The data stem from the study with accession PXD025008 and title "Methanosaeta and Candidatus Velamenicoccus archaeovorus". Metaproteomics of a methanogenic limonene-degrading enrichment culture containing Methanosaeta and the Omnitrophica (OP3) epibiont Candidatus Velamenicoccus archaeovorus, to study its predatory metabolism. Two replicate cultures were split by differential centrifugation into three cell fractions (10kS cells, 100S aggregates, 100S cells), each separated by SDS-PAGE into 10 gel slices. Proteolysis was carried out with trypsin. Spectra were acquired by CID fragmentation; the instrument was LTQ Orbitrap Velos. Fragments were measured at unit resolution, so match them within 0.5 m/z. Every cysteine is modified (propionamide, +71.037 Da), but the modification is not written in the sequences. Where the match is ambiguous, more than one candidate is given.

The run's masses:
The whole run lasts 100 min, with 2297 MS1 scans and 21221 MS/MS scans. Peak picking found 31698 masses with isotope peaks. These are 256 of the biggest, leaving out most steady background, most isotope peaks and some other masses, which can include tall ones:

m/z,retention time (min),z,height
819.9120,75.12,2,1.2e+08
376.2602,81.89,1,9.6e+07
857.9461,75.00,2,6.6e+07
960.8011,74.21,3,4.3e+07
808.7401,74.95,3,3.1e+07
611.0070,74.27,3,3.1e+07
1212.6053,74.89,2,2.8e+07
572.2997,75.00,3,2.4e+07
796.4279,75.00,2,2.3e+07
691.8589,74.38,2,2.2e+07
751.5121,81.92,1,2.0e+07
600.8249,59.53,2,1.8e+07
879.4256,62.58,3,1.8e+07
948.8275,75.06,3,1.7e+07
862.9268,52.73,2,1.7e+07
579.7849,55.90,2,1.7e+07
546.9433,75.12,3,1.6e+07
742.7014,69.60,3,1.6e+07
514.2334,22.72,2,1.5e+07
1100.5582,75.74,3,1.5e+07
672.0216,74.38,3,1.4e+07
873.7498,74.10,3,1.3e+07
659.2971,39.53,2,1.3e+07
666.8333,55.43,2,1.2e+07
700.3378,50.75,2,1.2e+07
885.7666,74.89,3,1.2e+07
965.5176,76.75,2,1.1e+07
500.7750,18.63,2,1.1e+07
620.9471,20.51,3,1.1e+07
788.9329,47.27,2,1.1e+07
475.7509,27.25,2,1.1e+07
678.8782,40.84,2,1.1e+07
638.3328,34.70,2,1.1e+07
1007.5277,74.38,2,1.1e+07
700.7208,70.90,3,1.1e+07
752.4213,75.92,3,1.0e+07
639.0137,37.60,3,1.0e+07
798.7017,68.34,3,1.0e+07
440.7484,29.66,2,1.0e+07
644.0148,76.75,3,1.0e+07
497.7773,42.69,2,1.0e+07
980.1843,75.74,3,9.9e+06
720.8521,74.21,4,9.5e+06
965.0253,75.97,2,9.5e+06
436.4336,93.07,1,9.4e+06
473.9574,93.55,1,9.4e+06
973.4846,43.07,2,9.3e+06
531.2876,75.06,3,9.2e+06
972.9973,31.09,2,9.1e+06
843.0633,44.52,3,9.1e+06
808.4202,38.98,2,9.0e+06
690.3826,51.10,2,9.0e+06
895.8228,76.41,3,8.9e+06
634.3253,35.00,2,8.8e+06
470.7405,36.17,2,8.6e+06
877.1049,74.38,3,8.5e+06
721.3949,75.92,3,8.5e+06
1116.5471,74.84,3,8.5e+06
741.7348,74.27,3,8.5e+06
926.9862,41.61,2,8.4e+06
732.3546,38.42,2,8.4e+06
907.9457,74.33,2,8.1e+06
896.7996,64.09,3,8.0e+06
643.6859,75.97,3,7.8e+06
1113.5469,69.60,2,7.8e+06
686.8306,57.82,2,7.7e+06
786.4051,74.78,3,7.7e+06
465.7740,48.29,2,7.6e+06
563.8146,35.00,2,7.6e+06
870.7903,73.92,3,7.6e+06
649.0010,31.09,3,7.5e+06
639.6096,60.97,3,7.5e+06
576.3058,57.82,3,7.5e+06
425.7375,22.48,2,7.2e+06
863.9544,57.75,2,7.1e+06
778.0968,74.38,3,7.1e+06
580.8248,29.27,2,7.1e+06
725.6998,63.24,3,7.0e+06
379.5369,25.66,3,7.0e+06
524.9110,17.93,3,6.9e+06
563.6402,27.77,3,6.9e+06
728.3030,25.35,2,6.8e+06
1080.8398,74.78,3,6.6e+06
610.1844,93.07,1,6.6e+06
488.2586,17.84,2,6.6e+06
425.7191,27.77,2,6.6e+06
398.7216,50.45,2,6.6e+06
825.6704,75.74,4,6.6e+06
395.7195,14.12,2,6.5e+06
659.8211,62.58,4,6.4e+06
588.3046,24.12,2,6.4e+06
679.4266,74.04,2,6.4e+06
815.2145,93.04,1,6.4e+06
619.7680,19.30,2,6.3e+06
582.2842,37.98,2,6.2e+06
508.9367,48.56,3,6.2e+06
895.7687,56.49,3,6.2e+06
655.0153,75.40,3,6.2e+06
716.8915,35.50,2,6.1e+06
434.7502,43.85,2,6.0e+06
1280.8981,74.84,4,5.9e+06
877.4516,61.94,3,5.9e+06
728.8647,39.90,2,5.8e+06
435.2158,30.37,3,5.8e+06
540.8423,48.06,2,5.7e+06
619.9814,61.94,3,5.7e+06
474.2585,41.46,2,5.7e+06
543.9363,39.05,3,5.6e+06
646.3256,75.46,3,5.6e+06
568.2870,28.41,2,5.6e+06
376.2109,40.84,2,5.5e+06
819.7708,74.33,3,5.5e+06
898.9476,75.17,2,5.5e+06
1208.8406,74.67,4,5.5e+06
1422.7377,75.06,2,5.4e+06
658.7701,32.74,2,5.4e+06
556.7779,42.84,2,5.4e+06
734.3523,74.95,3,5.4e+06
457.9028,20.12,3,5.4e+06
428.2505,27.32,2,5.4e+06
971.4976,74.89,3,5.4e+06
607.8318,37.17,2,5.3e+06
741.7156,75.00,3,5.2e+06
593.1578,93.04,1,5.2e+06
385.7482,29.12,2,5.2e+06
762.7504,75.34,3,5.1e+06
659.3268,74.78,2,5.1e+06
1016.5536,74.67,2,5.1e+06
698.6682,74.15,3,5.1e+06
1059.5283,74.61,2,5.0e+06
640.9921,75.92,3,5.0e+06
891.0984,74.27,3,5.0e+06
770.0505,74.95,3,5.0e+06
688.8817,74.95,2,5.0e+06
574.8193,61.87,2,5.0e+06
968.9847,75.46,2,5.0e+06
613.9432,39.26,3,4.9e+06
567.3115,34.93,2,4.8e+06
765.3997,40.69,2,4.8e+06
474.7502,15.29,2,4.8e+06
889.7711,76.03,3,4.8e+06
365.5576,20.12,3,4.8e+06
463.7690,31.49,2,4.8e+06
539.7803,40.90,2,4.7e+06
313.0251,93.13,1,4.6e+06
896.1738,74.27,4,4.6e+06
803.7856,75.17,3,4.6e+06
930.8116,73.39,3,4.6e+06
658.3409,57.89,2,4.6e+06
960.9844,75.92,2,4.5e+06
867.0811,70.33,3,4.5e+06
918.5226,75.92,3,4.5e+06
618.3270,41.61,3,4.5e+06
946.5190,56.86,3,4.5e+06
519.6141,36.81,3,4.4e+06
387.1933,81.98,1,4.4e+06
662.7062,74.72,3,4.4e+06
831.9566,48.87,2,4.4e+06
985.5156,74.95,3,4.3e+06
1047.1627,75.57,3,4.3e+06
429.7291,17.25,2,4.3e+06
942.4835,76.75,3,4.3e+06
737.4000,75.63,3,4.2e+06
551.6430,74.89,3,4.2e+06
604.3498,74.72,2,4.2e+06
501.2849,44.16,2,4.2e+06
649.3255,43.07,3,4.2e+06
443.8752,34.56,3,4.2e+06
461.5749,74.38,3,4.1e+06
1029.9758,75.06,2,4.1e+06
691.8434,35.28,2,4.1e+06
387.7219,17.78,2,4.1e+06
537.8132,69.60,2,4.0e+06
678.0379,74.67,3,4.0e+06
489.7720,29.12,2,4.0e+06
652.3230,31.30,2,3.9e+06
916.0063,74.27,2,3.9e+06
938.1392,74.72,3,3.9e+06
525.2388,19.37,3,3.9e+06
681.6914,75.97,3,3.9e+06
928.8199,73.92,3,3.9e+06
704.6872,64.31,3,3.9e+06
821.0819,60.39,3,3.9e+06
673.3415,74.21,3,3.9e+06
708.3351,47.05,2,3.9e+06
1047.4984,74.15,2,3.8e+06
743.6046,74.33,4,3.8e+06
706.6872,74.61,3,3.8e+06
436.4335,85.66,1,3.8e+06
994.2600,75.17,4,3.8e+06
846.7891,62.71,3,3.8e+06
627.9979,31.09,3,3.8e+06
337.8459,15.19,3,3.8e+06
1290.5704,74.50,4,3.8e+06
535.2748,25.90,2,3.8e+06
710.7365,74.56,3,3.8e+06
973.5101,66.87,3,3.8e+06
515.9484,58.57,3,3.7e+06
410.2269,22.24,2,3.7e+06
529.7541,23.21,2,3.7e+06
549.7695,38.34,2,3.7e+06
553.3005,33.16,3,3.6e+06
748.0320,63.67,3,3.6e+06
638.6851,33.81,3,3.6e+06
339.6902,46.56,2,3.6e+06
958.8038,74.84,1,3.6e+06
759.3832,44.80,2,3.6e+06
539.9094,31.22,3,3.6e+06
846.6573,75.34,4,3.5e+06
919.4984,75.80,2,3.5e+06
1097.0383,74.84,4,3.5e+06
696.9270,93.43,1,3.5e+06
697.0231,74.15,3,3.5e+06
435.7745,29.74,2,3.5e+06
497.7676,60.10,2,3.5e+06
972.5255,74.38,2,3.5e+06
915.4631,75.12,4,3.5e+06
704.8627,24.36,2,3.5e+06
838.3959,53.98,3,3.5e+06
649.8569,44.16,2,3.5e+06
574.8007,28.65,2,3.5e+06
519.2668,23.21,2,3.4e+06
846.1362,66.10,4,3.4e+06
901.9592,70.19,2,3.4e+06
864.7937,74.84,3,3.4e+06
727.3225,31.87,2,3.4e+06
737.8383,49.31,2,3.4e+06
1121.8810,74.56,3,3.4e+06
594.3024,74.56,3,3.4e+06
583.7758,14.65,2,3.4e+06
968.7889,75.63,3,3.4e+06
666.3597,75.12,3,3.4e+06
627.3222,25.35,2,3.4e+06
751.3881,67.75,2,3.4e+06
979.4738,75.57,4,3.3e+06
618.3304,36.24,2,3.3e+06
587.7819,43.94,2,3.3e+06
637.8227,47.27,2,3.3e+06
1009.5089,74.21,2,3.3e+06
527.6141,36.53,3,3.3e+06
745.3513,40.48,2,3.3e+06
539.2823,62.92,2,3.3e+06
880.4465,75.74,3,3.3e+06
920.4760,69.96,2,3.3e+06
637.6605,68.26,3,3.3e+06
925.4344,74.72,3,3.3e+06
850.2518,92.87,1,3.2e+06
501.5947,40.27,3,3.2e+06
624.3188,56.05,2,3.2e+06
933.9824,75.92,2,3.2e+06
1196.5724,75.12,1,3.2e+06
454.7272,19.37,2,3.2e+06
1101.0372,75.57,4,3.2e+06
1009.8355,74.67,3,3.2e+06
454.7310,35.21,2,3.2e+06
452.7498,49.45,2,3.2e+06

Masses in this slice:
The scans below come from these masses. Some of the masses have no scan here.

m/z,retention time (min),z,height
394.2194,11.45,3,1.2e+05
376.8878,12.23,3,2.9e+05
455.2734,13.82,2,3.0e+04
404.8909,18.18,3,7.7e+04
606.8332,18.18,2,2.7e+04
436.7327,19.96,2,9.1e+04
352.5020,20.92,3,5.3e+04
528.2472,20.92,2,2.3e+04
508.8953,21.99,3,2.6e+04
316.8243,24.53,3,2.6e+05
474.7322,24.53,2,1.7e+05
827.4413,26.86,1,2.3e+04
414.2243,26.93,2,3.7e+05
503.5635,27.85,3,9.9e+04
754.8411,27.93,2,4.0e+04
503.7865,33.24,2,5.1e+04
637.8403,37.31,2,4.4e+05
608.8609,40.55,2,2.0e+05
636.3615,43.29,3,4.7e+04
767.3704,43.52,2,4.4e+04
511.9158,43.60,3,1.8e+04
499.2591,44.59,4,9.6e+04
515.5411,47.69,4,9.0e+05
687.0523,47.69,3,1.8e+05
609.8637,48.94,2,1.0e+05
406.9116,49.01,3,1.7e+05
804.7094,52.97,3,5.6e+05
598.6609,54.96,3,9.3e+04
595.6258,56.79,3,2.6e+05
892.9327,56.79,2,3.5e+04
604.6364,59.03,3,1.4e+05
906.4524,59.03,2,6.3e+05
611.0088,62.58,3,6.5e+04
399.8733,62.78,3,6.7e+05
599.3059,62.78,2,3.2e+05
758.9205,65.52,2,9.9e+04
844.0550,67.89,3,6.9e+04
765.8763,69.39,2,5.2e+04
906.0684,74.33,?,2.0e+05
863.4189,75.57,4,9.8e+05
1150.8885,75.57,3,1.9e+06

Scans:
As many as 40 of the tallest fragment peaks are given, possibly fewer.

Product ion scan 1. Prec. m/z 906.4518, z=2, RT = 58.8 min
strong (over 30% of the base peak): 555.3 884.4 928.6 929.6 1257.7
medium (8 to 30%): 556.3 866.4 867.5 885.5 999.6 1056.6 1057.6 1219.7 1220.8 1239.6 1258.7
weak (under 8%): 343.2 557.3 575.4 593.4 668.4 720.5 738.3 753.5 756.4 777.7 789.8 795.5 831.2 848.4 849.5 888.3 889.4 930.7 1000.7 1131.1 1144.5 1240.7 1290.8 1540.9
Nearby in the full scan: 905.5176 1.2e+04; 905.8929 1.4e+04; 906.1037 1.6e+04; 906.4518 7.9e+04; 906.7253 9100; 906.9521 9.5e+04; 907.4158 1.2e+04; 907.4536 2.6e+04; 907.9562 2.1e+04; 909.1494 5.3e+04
Best match: SFISSAYGAPYLPDAPR, probability 99%
Fragment assignments:
928.6,y8
555.3,y5
929.6,y8 13C
1257.7,b12
884.4,b9
1056.6,y10
866.4,b9-H2O
1258.7,b12 13C
1057.6,y10 13C
1219.7,y11
885.5,b9 13C
999.6,y9
1220.8,y11 13C
1239.6,b12-H2O
556.3,y5 13C
867.5,b9-H2O 13C
343.2,y3
668.4,y6
756.4,b7
795.5,b8-H2O
1000.7,y9 13C
1290.8,y12
575.4,b6-H2O
738.3,b7-H2O
1540.9,b15
593.4,b6
1144.5,b11

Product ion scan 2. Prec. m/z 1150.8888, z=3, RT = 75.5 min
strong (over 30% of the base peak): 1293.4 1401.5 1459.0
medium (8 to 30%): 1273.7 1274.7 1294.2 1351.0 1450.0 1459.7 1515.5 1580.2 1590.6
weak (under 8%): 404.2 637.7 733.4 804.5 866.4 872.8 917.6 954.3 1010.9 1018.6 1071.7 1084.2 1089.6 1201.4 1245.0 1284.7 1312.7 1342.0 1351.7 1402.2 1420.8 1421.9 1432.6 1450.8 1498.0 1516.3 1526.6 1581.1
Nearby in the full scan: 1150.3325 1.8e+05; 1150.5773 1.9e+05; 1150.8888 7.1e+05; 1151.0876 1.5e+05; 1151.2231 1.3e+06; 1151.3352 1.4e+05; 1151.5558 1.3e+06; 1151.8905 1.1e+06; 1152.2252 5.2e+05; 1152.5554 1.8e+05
Best match: EYEIDTDPSSFFLYSHVFPSATLSFLGQPR, probability 99%
Fragment assignments:
1293.4,y23 2+
1459.0,y26 2+
1401.5,y25 2+
1351.0,y24 2+
1515.5,y27 2+
1273.7,y12
1450.0,y26-H2O 2+
1274.7,y12 13C
1580.2,y28 2+
1590.6,b28 2+
1084.2,y19 2+
804.5,y7
1089.6,y10
954.3,y17 2+
1420.8,y13
1201.4,y21 2+
1018.6,y9
1498.0,b26 2+
1245.0,y22 2+
866.4,b7
1071.7,y10-H2O
1421.9,y13 13C
404.2,b3-H2O
733.4,b6-H2O
917.6,y8

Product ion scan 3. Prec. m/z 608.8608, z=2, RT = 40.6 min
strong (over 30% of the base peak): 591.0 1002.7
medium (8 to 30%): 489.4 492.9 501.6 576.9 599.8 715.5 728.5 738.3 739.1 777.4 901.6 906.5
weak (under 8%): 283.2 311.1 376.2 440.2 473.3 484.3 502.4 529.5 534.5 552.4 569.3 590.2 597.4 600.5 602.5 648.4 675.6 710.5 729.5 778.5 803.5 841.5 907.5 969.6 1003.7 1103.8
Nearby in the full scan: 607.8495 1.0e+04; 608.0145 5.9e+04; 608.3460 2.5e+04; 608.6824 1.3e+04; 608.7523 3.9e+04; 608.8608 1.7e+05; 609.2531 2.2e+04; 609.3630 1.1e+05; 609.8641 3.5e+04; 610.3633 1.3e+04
Best match: ITTGELIIQTK, probability 99%
Fragment assignments:
1002.7,y9
492.9,y9-H2O 2+
599.8,precursor-H2O 2+
489.4,y4
715.5,y6
901.6,y8
728.5,b7
376.2,y3
1003.7,y9 13C
602.5,y5
841.5,b8
552.4,y10 2+
597.4,b6-H2O
969.6,b9
729.5,b7 13C
484.3,b5-H2O
710.5,b7-H2O
1103.8,y10

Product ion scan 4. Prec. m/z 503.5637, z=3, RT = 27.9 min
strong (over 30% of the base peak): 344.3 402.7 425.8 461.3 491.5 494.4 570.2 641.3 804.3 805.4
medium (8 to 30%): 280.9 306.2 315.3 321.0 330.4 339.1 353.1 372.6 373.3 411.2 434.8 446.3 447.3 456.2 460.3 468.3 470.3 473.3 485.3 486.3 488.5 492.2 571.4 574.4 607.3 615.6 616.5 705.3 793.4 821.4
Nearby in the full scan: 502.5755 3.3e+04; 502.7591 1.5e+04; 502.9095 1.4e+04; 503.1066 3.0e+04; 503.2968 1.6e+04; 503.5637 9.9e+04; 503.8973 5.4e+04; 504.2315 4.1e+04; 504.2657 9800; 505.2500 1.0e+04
Best match: SKEQTMYAYEMK, probability 99%
Fragment assignments:
804.3,y6
641.3,y5
402.7,y6 2+
570.2,y4
344.3,b6-H2O 2+
425.8,b7-H2O 2+
461.3,b8-H2O 2+
805.4,y6 13C
353.1,b6 2+
705.3,b6
470.3,b8 2+
434.8,b7 2+
468.3,y7 2+
456.2,b4-NH3
607.3,b10-H2O 2+
571.4,y4 13C
473.3,b4

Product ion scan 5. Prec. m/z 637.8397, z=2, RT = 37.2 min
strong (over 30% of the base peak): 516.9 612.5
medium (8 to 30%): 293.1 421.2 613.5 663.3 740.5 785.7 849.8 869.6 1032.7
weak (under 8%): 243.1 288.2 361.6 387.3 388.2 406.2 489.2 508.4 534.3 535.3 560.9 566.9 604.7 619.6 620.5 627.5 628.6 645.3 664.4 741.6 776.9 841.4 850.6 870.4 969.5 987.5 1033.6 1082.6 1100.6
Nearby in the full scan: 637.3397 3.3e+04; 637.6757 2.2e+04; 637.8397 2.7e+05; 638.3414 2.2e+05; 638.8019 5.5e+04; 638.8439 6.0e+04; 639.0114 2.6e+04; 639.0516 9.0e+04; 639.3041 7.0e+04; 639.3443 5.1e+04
Best match: EIYEQPQVLR, probability 99%
Fragment assignments:
612.5,y5
516.9,y8 2+
740.5,y6
1032.7,y8
663.3,b5
869.6,y7
613.5,y5 13C
969.5,b8-H2O
388.2,b3-H2O
288.2,y2
387.3,y3
535.3,b4
987.5,b8
741.6,y6 13C
1033.6,y8 13C
645.3,b5-H2O
1100.6,b9
406.2,b3
664.4,b5 13C
1082.6,b9-H2O
243.1,b2

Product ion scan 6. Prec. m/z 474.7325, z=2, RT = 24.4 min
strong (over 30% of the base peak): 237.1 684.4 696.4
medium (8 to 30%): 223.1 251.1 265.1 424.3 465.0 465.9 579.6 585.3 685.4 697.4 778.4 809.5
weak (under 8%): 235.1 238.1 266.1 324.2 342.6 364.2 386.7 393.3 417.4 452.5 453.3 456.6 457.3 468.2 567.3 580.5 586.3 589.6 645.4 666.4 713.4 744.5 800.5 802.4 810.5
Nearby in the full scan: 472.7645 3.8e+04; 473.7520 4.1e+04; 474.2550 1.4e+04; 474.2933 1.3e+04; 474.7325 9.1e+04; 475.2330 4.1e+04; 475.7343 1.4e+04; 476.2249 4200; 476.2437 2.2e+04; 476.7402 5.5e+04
Best match: TYVDWHK, probability 95%
Fragment assignments:
684.4,y5
237.1,a2
585.3,y4
265.1,b2
465.9,precursor-H2O 2+
685.4,y5 13C
424.3,y6 2+
666.4,y5-H2O
586.3,y4 13C
802.4,b6
364.2,b3
567.3,y4-H2O

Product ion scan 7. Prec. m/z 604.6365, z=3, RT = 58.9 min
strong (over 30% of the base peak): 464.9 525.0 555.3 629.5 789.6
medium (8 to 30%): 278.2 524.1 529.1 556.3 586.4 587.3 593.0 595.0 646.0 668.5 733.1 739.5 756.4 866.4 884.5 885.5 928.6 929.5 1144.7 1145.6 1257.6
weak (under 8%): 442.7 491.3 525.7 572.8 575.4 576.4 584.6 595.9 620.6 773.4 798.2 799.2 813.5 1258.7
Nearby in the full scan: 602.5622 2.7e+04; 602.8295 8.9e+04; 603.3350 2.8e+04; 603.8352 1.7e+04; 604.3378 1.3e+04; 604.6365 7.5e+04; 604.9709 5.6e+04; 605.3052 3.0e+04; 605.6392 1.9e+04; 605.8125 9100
The same neutral mass as scan 1, at another charge and at about the same time. Shared peaks include scan 1's b7, b9, b11, b12, y5, y6 and y8.
Best match: SFISSAYGAPYLPDAPR, probability 99%
Fragment assignments:
464.9,y8 2+
555.3,y5
629.5,b12 2+
789.6,y15 2+
884.5,b9
928.6,y8
733.1,y14 2+
278.2,y5 2+
556.3,y5 13C
1257.6,b12
866.4,b9-H2O
1144.7,b11
885.5,b9 13C
529.1,y10 2+
668.5,y6
1145.6,b11 13C
756.4,b7
929.5,y8 13C
646.0,y12 2+
575.4,b6-H2O
620.6,b12-H2O 2+
1258.7,b12 13C
572.8,b11 2+
442.7,b9 2+

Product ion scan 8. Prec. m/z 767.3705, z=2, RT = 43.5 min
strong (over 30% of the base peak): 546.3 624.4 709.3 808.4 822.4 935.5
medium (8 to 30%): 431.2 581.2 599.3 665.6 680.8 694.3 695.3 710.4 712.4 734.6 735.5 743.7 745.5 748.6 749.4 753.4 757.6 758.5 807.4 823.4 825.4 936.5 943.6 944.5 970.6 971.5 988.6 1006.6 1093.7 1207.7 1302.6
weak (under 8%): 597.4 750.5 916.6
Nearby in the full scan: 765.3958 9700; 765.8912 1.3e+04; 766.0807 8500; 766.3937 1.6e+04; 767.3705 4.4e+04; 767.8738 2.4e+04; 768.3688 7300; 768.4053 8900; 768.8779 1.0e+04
Best match: YYNSALLYDAQGR, probability 99%
Fragment assignments:
709.3,y6
935.5,y8
822.4,y7
546.3,y5
808.4,b7-NH3
936.5,y8 13C
712.4,b6
825.4,b7
1207.7,y11
695.3,b6-NH3
823.4,y7 13C
599.3,b5
1006.6,y9
971.5,b8-NH3
988.6,b8 or y9-H2O
807.4,b7-H2O
710.4,y6 13C
694.3,b6-H2O
431.2,y4
1093.7,y10
1302.6,b11
581.2,b5-H2O

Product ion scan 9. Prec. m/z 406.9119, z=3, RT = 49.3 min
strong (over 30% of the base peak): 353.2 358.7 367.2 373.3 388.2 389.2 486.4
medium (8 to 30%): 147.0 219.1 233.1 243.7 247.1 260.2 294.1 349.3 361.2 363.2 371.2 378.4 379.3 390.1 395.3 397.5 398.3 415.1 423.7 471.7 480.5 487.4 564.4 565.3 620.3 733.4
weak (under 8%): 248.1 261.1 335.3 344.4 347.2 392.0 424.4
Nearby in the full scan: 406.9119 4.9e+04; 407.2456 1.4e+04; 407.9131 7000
Best match: SRFDNILIIK, probability 99%
Fragment assignments:
486.4,y4
367.2,b6 2+
373.3,y3
487.4,y4 13C
733.4,b6
243.7,y4 2+
620.3,b5
423.7,b7 2+
260.2,y2
147.0,y1
480.5,b8 2+
363.2,a3

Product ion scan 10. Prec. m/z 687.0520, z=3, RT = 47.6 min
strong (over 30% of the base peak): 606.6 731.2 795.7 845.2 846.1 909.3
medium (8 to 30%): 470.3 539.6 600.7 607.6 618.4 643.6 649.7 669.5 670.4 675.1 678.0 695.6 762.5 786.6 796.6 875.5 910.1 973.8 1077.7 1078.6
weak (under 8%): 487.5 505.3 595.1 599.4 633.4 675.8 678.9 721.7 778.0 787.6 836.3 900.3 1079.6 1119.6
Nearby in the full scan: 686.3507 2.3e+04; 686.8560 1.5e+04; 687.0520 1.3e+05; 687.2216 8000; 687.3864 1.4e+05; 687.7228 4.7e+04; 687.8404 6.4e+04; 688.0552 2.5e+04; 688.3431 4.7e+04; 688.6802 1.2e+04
Best match: IEKVEAPFGDKNLILSTGK, probability 99%
Fragment assignments:
845.2,y16 2+
606.6,y17 3+
909.3,y17 2+
795.7,y15 2+
731.2,y14 2+
973.8,y18 2+ or y9
695.6,y13 2+
786.6,y15-H2O 2+
649.7,y18 3+
470.3,b4
618.4,y6
778.0,b14 2+
599.4,b5
721.7,b13 2+
505.3,y5

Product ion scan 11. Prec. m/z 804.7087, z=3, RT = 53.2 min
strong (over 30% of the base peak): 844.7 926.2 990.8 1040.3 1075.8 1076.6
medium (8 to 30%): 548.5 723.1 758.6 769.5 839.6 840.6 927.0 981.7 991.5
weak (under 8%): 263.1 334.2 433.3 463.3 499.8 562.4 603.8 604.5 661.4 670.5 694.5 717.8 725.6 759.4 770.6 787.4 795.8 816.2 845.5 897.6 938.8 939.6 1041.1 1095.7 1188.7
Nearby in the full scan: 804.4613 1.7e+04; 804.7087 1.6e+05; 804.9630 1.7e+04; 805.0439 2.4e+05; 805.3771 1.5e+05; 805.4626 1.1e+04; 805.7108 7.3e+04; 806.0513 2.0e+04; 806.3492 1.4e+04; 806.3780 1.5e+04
Best match: YVAVEYGDAGYEPHEAPEIFR, probability 99%
Fragment assignments:
990.8,y17 2+
1075.8,y19 2+
926.2,y16 2+
844.7,y15 2+
1040.3,y18 2+
723.1,y12 2+
758.6,y13 2+
981.7,y17-H2O 2+ or y8-NH3
548.5,y9 2+
1095.7,y9
334.2,b3
694.5,y11 2+
725.6,b6
562.4,b5
816.2,y14 2+
433.3,b4
1188.7,b11
263.1,b2
897.6,b8
661.4,y5

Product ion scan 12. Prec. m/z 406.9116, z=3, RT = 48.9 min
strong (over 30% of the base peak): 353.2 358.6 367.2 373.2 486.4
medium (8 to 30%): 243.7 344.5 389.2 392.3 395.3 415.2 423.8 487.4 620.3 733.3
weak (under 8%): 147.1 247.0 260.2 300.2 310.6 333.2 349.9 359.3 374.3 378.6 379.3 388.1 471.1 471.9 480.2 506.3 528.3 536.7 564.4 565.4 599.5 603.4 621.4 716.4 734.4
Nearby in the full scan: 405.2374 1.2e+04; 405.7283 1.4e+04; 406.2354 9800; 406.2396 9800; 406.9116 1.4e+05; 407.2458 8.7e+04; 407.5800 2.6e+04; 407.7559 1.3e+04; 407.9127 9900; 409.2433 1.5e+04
Same precursor as scan 9 and at about the same time. Shared peaks include that scan's b6 2+, b7 2+, b8 2+, y1, y2, y3, y4 and y4 2+.
Best match: SRFDNILIIK, probability 99%
Fragment assignments:
486.4,y4
367.2,b6 2+
373.2,y3
243.7,y4 2+
423.8,b7 2+
620.3,b5
733.3,b6
487.4,y4 13C
260.2,y2
310.6,b5 2+
480.2,b8 2+
734.4,b6 13C
374.3,y3 13C
300.2,y5 2+
536.7,b9 2+
599.5,y5
506.3,b4
147.1,y1
621.4,b5 13C

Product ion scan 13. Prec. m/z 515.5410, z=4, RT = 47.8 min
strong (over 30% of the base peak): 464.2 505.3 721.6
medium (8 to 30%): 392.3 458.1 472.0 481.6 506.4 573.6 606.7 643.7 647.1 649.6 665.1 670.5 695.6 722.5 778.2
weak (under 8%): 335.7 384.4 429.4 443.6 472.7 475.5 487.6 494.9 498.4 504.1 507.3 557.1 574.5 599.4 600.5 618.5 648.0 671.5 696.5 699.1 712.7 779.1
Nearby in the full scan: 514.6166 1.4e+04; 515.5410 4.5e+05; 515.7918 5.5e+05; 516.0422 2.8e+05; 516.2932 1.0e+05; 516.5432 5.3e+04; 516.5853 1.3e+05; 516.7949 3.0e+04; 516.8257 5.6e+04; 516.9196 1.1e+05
The same neutral mass as scan 10, at another charge and at about the same time. Shared peaks include that scan's b5, b13 2+, b14 2+, y5, y6, y13 2+, y17 3+ and y18 3+.
Best match: IEKVEAPFGDKNLILSTGK, probability 99%
Fragment assignments:
721.6,b13 2+
464.2,y13 3+
505.3,y5
778.2,b14 2+
573.6,y11 2+
695.6,y13 2+
606.7,y17 3+
647.1,y12 2+
649.6,y18 3+
670.5,b6
506.4,y5 13C
481.6,b13 3+
392.3,y4
665.1,b12 2+
618.5,y6
671.5,b6 13C
599.4,b5

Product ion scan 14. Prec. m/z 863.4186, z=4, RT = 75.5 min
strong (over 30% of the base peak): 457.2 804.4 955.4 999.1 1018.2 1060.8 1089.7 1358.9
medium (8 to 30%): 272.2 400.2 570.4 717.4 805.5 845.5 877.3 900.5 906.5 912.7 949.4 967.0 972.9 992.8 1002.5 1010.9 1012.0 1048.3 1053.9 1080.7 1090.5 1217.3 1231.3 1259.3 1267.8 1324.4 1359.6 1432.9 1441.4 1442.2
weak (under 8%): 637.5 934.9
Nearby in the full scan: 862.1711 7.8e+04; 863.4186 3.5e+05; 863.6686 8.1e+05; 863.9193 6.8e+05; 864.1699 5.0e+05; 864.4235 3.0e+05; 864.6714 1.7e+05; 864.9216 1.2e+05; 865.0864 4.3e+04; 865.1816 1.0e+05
Best match: EYEIDTDPSSFFLYSHVFPSATLSFLGQPR, probability 99%
Fragment assignments:
1089.7,b18 2+ or y10
457.2,y4
1358.9,b24-H2O 2+
804.4,y7
570.4,y5
1441.4,b25 2+
1217.3,b21 2+
1010.9,y18 2+ or y27 3+
1080.7,b18-H2O 2+
717.4,y6
1267.8,b22 2+
805.5,y7 13C
972.9,y26 3+
1324.4,b23 2+
400.2,y3
900.5,y8-NH3
1053.9,y28 3+
272.2,y2
637.5,y12 2+
934.9,y25 3+

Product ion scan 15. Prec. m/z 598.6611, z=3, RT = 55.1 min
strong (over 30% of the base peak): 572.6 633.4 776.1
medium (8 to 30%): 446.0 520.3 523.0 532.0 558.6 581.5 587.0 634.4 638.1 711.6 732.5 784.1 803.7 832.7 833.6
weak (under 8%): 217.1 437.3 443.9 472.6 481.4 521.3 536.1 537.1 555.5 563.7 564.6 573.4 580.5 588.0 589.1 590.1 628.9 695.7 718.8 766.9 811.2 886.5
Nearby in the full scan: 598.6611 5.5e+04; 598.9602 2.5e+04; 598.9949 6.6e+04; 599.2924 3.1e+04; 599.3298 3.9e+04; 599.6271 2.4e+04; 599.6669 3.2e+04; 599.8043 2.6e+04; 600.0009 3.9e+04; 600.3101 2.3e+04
Best match: VAVAHGLGNAATVLDMVR, probability 90%
Fragment assignments:
572.6,b13-H2O 2+
633.4,y5
523.0,b12-H2O 2+
520.3,y4
581.5,b13 2+
634.4,y5 13C
532.0,b12 2+
732.5,y6
638.1,b14 2+
803.7,y16-H2O 2+
446.0,b10 2+
481.4,b11 2+
628.9,b14-H2O 2+
695.7,b15 2+
521.3,y4 13C
886.5,y8-H2O

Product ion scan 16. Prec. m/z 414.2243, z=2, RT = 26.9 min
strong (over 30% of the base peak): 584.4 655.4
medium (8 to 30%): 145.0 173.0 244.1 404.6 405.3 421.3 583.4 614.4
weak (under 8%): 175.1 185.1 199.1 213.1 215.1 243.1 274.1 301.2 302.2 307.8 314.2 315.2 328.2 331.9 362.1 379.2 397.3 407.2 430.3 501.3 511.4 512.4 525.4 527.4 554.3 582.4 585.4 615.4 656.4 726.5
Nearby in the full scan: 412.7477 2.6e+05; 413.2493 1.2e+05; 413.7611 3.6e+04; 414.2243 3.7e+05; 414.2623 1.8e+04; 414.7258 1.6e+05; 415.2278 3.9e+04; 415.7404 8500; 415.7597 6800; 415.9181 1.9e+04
Best match: TAAYFVR, probability 99%
Fragment assignments:
655.4,y5
584.4,y4
173.0,b2
421.3,y3
405.3,precursor-H2O 2+
145.0,a2
244.1,b3
379.2,a4
328.2,y5 2+
274.1,y2
656.4,y5 13C
585.4,y4 13C
726.5,y6
175.1,y1
554.3,b5

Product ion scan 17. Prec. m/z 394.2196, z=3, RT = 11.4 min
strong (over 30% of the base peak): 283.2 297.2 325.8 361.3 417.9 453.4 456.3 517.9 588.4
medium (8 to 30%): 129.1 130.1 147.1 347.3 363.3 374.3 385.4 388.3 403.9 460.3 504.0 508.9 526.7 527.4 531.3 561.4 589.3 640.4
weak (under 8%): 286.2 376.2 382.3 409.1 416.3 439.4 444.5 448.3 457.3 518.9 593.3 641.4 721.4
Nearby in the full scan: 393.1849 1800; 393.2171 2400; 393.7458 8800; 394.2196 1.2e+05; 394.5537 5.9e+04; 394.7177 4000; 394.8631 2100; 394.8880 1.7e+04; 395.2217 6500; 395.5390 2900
Best match: REIGHGALAEK, probability 99%
Fragment assignments:
517.9,b10 2+
417.9,b8 2+
453.4,b9 2+
588.4,y6
361.3,b7 2+
297.2,b5 2+
456.3,b4
325.8,b6 2+
508.9,b10-H2O 2+
388.3,precursor-H2O 3+
363.3,y7 2+
589.3,y6 13C
347.3,y3
504.0,y10-H2O 2+
531.3,y5
460.3,y4
147.1,y1
129.1,y1-H2O or a1
382.3,b3-NH3
448.3,y9 2+
457.3,b4 13C
444.5,b9-H2O 2+
286.2,b2
593.3,b5
721.4,b7

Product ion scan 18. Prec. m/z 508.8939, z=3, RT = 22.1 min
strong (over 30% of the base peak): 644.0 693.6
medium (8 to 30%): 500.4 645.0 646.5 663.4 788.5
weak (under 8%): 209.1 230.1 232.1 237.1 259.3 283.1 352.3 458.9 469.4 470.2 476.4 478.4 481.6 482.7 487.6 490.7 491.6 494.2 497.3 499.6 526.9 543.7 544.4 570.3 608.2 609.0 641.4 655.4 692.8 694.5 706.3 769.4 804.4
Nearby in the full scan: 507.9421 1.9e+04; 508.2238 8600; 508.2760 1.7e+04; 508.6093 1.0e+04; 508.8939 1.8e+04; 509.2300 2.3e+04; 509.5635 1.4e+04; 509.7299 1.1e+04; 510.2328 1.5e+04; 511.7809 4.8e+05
Compared with scan 4, the neutral mass is about 15.99 Da heavier. Shared peaks include that scan's y4, y5 and y6. Shifted by that mass, divided by the ion's charge: that scan's b8 2+ to 478.4, y7 2+ to 476.4.
Best match: SKEQTM[Oxidation]YAYEMK, probability 90%
Fragment assignments:
646.5,y10-H2O 2+
570.3,y4
804.4,y6
655.4,y10 2+
641.4,y5
478.4,b8 2+
476.4,y7 2+
526.9,y8 2+

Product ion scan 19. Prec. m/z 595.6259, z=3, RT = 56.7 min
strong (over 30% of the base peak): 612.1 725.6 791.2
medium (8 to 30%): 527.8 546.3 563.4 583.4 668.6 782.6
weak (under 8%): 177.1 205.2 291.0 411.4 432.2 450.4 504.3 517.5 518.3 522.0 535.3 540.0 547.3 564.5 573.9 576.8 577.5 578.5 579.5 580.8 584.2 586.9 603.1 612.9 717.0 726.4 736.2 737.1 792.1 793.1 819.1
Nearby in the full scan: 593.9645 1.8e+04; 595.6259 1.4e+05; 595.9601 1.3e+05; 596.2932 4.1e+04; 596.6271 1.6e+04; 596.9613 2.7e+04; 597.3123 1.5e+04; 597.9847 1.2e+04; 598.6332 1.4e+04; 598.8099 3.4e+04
Best match: GFMNLGSAADIEEFKR, probability 99%
Fragment assignments:
612.1,y11 2+
791.2,y14 2+
725.6,y13 2+
527.8,y14 3+
668.6,y12 2+ or b13 2+
563.4,b5
546.3,b5-NH3
583.4,y10 2+
564.5,b5 13C
504.3,y8 2+
177.1,a2
205.2,b2
547.3,b5-NH3 13C

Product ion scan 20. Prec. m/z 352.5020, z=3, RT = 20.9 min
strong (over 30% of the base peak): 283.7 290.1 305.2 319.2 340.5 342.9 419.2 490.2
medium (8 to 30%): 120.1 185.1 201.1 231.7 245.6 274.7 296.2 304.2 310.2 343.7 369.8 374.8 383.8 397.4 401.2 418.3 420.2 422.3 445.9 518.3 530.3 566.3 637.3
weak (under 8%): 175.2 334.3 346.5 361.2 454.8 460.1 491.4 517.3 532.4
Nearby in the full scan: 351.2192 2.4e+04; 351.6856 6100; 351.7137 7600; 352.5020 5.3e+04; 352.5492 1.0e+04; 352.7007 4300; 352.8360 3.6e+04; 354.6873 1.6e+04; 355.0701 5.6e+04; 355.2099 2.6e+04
Best match: FRGEFEDR, probability 99%
Fragment assignments:
419.2,y3
290.1,y2
319.2,b5 2+
283.7,y4 2+
490.2,b4
383.8,b6 2+
245.6,b4 2+
401.2,y3-H2O
374.8,b6-H2O 2+
566.3,y4
274.7,y4-H2O 2+
120.1,immonium F
304.2,b2
637.3,b5
420.2,y3 13C
445.9,y7-H2O 2+
310.2,b5-H2O 2+
491.4,b4 13C
346.5,precursor-H2O 3+
454.8,y7 2+
175.2,y1
361.2,b3

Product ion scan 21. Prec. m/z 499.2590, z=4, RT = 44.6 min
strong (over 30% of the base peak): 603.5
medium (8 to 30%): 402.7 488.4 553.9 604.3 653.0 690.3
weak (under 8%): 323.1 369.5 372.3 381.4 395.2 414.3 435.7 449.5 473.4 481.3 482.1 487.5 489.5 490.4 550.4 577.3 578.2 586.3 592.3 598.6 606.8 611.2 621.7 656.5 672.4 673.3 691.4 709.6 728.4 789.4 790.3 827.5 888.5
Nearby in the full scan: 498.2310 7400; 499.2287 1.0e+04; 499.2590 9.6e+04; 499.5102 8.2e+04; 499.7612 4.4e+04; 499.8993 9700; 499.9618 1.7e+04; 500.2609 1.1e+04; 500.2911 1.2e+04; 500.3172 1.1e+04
Best match: YGQLDLVVMPEHDRPPK, probability 99%
Fragment assignments:
603.5,y10 2+
488.4,y8 2+
553.9,y9 2+
690.3,b6
653.0,y11 2+
402.7,y10 3+
827.5,b14 2+
789.4,b7
577.3,b5
691.4,b6 13C
709.6,y12 2+
888.5,b8
790.3,b7 13C
672.4,b6-H2O
578.2,b5 13C

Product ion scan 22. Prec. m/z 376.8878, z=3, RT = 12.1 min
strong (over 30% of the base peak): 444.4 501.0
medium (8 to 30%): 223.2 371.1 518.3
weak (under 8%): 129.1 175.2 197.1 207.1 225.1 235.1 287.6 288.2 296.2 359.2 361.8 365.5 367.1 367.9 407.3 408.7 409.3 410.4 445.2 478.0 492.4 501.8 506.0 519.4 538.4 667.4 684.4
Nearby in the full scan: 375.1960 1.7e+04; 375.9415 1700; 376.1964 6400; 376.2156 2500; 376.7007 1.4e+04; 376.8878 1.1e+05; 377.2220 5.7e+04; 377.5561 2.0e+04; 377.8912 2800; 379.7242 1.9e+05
Best match: KLALEENRR, probability 99%
Fragment assignments:
501.0,y8 2+
444.4,y7 2+
223.2,y3 2+
371.1,precursor-H2O 3+
287.6,y4 2+
408.7,y6 2+
667.4,b6-NH3
684.4,b6

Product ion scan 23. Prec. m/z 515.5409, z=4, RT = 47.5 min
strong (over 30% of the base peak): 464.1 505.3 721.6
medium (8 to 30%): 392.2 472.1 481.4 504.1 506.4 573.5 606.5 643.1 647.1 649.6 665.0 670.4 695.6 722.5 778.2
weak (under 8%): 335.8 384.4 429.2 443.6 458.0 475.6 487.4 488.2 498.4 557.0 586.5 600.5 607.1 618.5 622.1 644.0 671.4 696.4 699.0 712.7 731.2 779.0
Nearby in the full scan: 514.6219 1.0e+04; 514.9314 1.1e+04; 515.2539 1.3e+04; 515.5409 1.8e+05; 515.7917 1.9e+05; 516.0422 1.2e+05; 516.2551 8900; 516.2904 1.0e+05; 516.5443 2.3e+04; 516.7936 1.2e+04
The same neutral mass as scan 10, at another charge and at about the same time. Shared peaks include scan 10's b13 2+, b14 2+, y5, y6, y13 2+, y17 3+ and y18 3+.
Best match: IEKVEAPFGDKNLILSTGK, probability 99%
Fragment assignments:
721.6,b13 2+
464.1,y13 3+
505.3,y5
778.2,b14 2+
573.5,y11 2+
695.6,y13 2+
647.1,y12 2+
506.4,y5 13C
649.6,y18 3+
670.4,b6
606.5,y17 3+
392.2,y4
481.4,b13 3+
665.0,b12 2+
671.4,b6 13C
618.5,y6

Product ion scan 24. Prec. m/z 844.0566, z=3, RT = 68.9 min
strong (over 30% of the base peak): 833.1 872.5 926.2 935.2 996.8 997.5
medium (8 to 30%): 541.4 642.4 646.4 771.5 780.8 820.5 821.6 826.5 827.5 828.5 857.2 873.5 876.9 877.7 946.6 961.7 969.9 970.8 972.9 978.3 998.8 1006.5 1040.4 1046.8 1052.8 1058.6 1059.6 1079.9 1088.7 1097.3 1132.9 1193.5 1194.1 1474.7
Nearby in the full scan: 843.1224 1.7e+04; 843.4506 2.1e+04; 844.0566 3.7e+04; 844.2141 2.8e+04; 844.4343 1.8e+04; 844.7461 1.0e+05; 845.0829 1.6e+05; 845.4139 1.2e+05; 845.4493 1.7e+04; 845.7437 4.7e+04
Best match: no reliable match

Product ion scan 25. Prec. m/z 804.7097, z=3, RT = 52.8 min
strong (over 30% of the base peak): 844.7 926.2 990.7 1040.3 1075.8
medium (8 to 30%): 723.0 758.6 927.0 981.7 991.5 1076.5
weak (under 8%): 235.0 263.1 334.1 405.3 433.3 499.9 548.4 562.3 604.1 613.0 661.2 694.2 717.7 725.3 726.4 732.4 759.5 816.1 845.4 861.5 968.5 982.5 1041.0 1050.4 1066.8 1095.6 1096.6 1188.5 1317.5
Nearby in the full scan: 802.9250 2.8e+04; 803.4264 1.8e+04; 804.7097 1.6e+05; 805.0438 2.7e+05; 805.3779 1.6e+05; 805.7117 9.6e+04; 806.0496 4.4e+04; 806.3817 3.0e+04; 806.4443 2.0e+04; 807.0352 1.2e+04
The same precursor as scan 11 and at about the same time. The peaks in common include that scan's y12 2+, y13 2+, y14 2+, y15 2+, y16 2+, y17 2+, y18 2+ and y19 2+.
Best match: YVAVEYGDAGYEPHEAPEIFR, probability 99%
Fragment assignments:
1075.8,y19 2+
990.7,y17 2+
926.2,y16 2+
844.7,y15 2+
1040.3,y18 2+
758.6,y13 2+
981.7,y17-H2O 2+
723.0,y12 2+
334.1,b3
613.0,y10 2+
725.3,b6
548.4,y9 2+
1095.6,y9
263.1,b2
562.3,b5
433.3,b4
405.3,a4
732.4,y6
694.2,y11 2+
1096.6,y9 13C
816.1,y14 2+
1188.5,b11
235.0,a2
1317.5,b12
968.5,b9
726.4,b6 13C
861.5,y7

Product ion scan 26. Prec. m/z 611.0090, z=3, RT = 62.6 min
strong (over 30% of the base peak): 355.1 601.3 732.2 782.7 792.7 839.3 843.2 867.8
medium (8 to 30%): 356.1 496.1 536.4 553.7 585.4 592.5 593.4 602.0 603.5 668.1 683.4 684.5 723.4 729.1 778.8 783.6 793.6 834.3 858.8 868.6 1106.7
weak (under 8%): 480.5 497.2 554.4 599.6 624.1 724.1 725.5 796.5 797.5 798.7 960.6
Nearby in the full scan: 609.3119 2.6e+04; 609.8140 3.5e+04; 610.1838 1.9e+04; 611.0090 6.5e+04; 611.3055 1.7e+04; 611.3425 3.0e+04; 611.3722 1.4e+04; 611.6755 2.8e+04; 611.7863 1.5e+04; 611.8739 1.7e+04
Best match: PGLTQEVFAFRPLVEK, probability 99%
Fragment assignments:
867.8,y15 2+
782.7,y13 2+
839.3,y14 2+
843.2,b15 2+
732.2,y12 2+
668.1,y11 2+
553.7,y9 2+
778.8,b14 2+
603.5,y10 2+
729.1,b13 2+
585.4,y5
1106.7,y9
480.5,y8 2+
624.1,b11 2+
725.5,b7

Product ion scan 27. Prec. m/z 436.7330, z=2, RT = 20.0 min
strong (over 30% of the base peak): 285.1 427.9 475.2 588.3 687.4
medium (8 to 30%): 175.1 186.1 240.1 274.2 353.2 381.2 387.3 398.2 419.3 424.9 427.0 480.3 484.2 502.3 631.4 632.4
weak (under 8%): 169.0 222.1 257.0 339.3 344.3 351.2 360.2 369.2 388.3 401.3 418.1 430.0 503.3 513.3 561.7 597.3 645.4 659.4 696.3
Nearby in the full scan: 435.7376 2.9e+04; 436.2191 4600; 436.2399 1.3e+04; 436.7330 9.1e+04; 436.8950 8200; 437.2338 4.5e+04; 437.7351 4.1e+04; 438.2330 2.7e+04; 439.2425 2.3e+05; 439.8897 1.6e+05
Best match: ANVLDNAR, probability 99%
Fragment assignments:
588.3,y5
475.2,y4
687.4,y6
285.1,b3
427.9,precursor-H2O 2+
186.1,b2
398.2,b4
381.2,b4-NH3
175.1,y1
344.3,y6 2+
360.2,y3
513.3,b5
401.3,y7 2+
169.0,b2-NH3

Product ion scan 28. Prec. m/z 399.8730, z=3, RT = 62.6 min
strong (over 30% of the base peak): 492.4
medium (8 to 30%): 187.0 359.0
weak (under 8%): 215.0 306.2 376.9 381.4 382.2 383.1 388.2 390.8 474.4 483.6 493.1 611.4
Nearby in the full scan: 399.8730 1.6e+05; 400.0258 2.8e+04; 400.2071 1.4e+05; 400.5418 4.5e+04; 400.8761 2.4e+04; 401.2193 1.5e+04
Best match: DVWWHDLVK, probability 99%
Fragment assignments:
492.4,y7 2+
359.0,y3
187.0,a2
215.0,b2
611.4,y5

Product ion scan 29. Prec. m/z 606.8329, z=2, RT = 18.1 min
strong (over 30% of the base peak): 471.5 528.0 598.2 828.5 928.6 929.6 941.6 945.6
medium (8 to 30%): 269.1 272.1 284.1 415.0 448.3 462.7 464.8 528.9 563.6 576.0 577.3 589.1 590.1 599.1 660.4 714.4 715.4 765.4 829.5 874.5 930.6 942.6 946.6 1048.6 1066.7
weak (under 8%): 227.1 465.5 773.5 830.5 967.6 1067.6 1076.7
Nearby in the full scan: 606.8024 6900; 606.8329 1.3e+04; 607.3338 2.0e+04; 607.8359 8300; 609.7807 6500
Best match: SAILNHETTVK, probability 99%
Fragment assignments:
598.2,precursor-H2O 2+
528.0,y9 2+
828.5,y7
941.6,y8
471.5,y8 2+
714.4,y6
829.5,y7 13C
942.6,y8 13C
272.1,b3
577.3,y5
563.6,y10 2+
765.4,b7
715.4,y6 13C
1066.7,b10
1048.6,b10-H2O
448.3,y4
415.0,y7 2+
967.6,b9
1067.6,b10 13C

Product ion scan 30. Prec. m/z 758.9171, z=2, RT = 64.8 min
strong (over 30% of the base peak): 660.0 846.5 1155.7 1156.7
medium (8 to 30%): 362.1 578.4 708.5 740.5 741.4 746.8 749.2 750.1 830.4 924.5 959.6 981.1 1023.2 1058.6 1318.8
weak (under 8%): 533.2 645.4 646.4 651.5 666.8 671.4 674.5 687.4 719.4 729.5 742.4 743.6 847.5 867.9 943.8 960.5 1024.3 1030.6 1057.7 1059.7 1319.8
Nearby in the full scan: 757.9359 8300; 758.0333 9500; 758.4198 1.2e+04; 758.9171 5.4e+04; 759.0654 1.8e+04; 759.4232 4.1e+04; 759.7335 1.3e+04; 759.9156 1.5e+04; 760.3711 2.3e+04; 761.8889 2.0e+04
Best match: TPYPVISLLEEQK, probability 99%
Fragment assignments:
660.0,y11 2+
1155.7,y10
1156.7,y10 13C
846.5,y7
959.6,y8
740.5,b7-H2O
578.4,y10 2+
1058.6,y9
750.1,precursor-H2O 2+
362.1,b3
1318.8,y11
708.5,y12 2+
671.4,b6
847.5,y7 13C
646.4,y5
533.2,y4
1059.7,y9 13C
1319.8,y11 13C
960.5,y8 13C

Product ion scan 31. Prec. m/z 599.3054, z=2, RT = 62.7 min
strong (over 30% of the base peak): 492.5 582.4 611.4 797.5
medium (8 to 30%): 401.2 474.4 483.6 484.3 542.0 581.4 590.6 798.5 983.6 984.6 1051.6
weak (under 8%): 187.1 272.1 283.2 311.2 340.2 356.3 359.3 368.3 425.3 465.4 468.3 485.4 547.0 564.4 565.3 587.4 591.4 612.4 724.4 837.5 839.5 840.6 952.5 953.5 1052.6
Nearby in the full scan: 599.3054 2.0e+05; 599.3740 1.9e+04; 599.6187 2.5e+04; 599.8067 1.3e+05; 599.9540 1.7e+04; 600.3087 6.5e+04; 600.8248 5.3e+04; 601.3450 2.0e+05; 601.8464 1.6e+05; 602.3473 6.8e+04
The same neutral mass as scan 28, in a different charge state and at about the same time. Recurring here: scan 28's y3, y5 and y7 2+.
Best match: DVWWHDLVK, probability 99%
Fragment assignments:
492.5,y7 2+
797.5,y6
611.4,y5
542.0,y8 2+
983.6,y7
798.5,y6 13C
590.6,precursor-H2O 2+
1051.6,b8
474.4,y4
984.6,y7 13C
401.2,b3
839.5,b6
952.5,b7
359.3,y3
1052.6,b8 13C
612.4,y5 13C
587.4,b4
187.1,a2
724.4,b5
840.6,b6 13C
953.5,b7 13C

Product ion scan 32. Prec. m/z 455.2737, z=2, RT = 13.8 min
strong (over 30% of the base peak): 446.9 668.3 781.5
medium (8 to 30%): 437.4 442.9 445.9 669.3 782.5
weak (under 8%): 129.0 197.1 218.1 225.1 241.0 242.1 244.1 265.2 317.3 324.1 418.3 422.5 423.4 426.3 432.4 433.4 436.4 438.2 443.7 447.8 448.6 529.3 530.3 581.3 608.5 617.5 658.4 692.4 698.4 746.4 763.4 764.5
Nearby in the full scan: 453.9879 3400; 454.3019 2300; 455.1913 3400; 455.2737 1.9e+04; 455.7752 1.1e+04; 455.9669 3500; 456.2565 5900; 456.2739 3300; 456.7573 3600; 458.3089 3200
Best match: KISYTVAK, probability 99%
Fragment assignments:
668.3,y6
781.5,y7
445.9,precursor-H2O 2+
782.5,y7 13C
669.3,y6 13C
418.3,y4
225.1,b2-NH3
581.3,y5
692.4,b6
242.1,b2

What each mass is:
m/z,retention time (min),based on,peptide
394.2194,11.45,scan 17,REIGHGALAEK
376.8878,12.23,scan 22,KLALEENRR
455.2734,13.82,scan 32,KISYTVAK
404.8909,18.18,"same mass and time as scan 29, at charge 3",SAILNHETTVK
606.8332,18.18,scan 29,SAILNHETTVK
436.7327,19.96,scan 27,ANVLDNAR
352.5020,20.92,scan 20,FRGEFEDR
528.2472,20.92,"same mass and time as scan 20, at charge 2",FRGEFEDR
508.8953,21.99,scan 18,SKEQTM[Oxidation]YAYEMK
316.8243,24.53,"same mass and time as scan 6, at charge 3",TYVDWHK
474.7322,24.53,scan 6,TYVDWHK
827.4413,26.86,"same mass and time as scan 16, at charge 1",TAAYFVR
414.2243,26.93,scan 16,TAAYFVR
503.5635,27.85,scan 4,SKEQTMYAYEMK
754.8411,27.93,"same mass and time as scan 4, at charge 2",SKEQTMYAYEMK
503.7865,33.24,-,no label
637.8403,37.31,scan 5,EIYEQPQVLR
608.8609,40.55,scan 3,ITTGELIIQTK
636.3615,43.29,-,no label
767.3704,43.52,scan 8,YYNSALLYDAQGR
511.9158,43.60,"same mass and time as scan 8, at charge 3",YYNSALLYDAQGR
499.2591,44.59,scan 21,YGQLDLVVMPEHDRPPK
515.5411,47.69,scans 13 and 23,IEKVEAPFGDKNLILSTGK
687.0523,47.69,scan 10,IEKVEAPFGDKNLILSTGK
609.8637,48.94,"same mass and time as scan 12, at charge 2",SRFDNILIIK
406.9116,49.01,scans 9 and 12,SRFDNILIIK
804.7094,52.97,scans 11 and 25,YVAVEYGDAGYEPHEAPEIFR
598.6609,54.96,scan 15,VAVAHGLGNAATVLDMVR
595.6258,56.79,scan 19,GFMNLGSAADIEEFKR
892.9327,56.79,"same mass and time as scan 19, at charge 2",GFMNLGSAADIEEFKR
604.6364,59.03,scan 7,SFISSAYGAPYLPDAPR
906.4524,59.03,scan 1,SFISSAYGAPYLPDAPR
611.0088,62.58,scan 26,PGLTQEVFAFRPLVEK
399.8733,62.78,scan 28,DVWWHDLVK
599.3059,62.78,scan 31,DVWWHDLVK
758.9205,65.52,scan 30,TPYPVISLLEEQK
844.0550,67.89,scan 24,no label
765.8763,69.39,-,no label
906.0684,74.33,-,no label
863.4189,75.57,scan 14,EYEIDTDPSSFFLYSHVFPSATLSFLGQPR
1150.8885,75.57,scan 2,EYEIDTDPSSFFLYSHVFPSATLSFLGQPR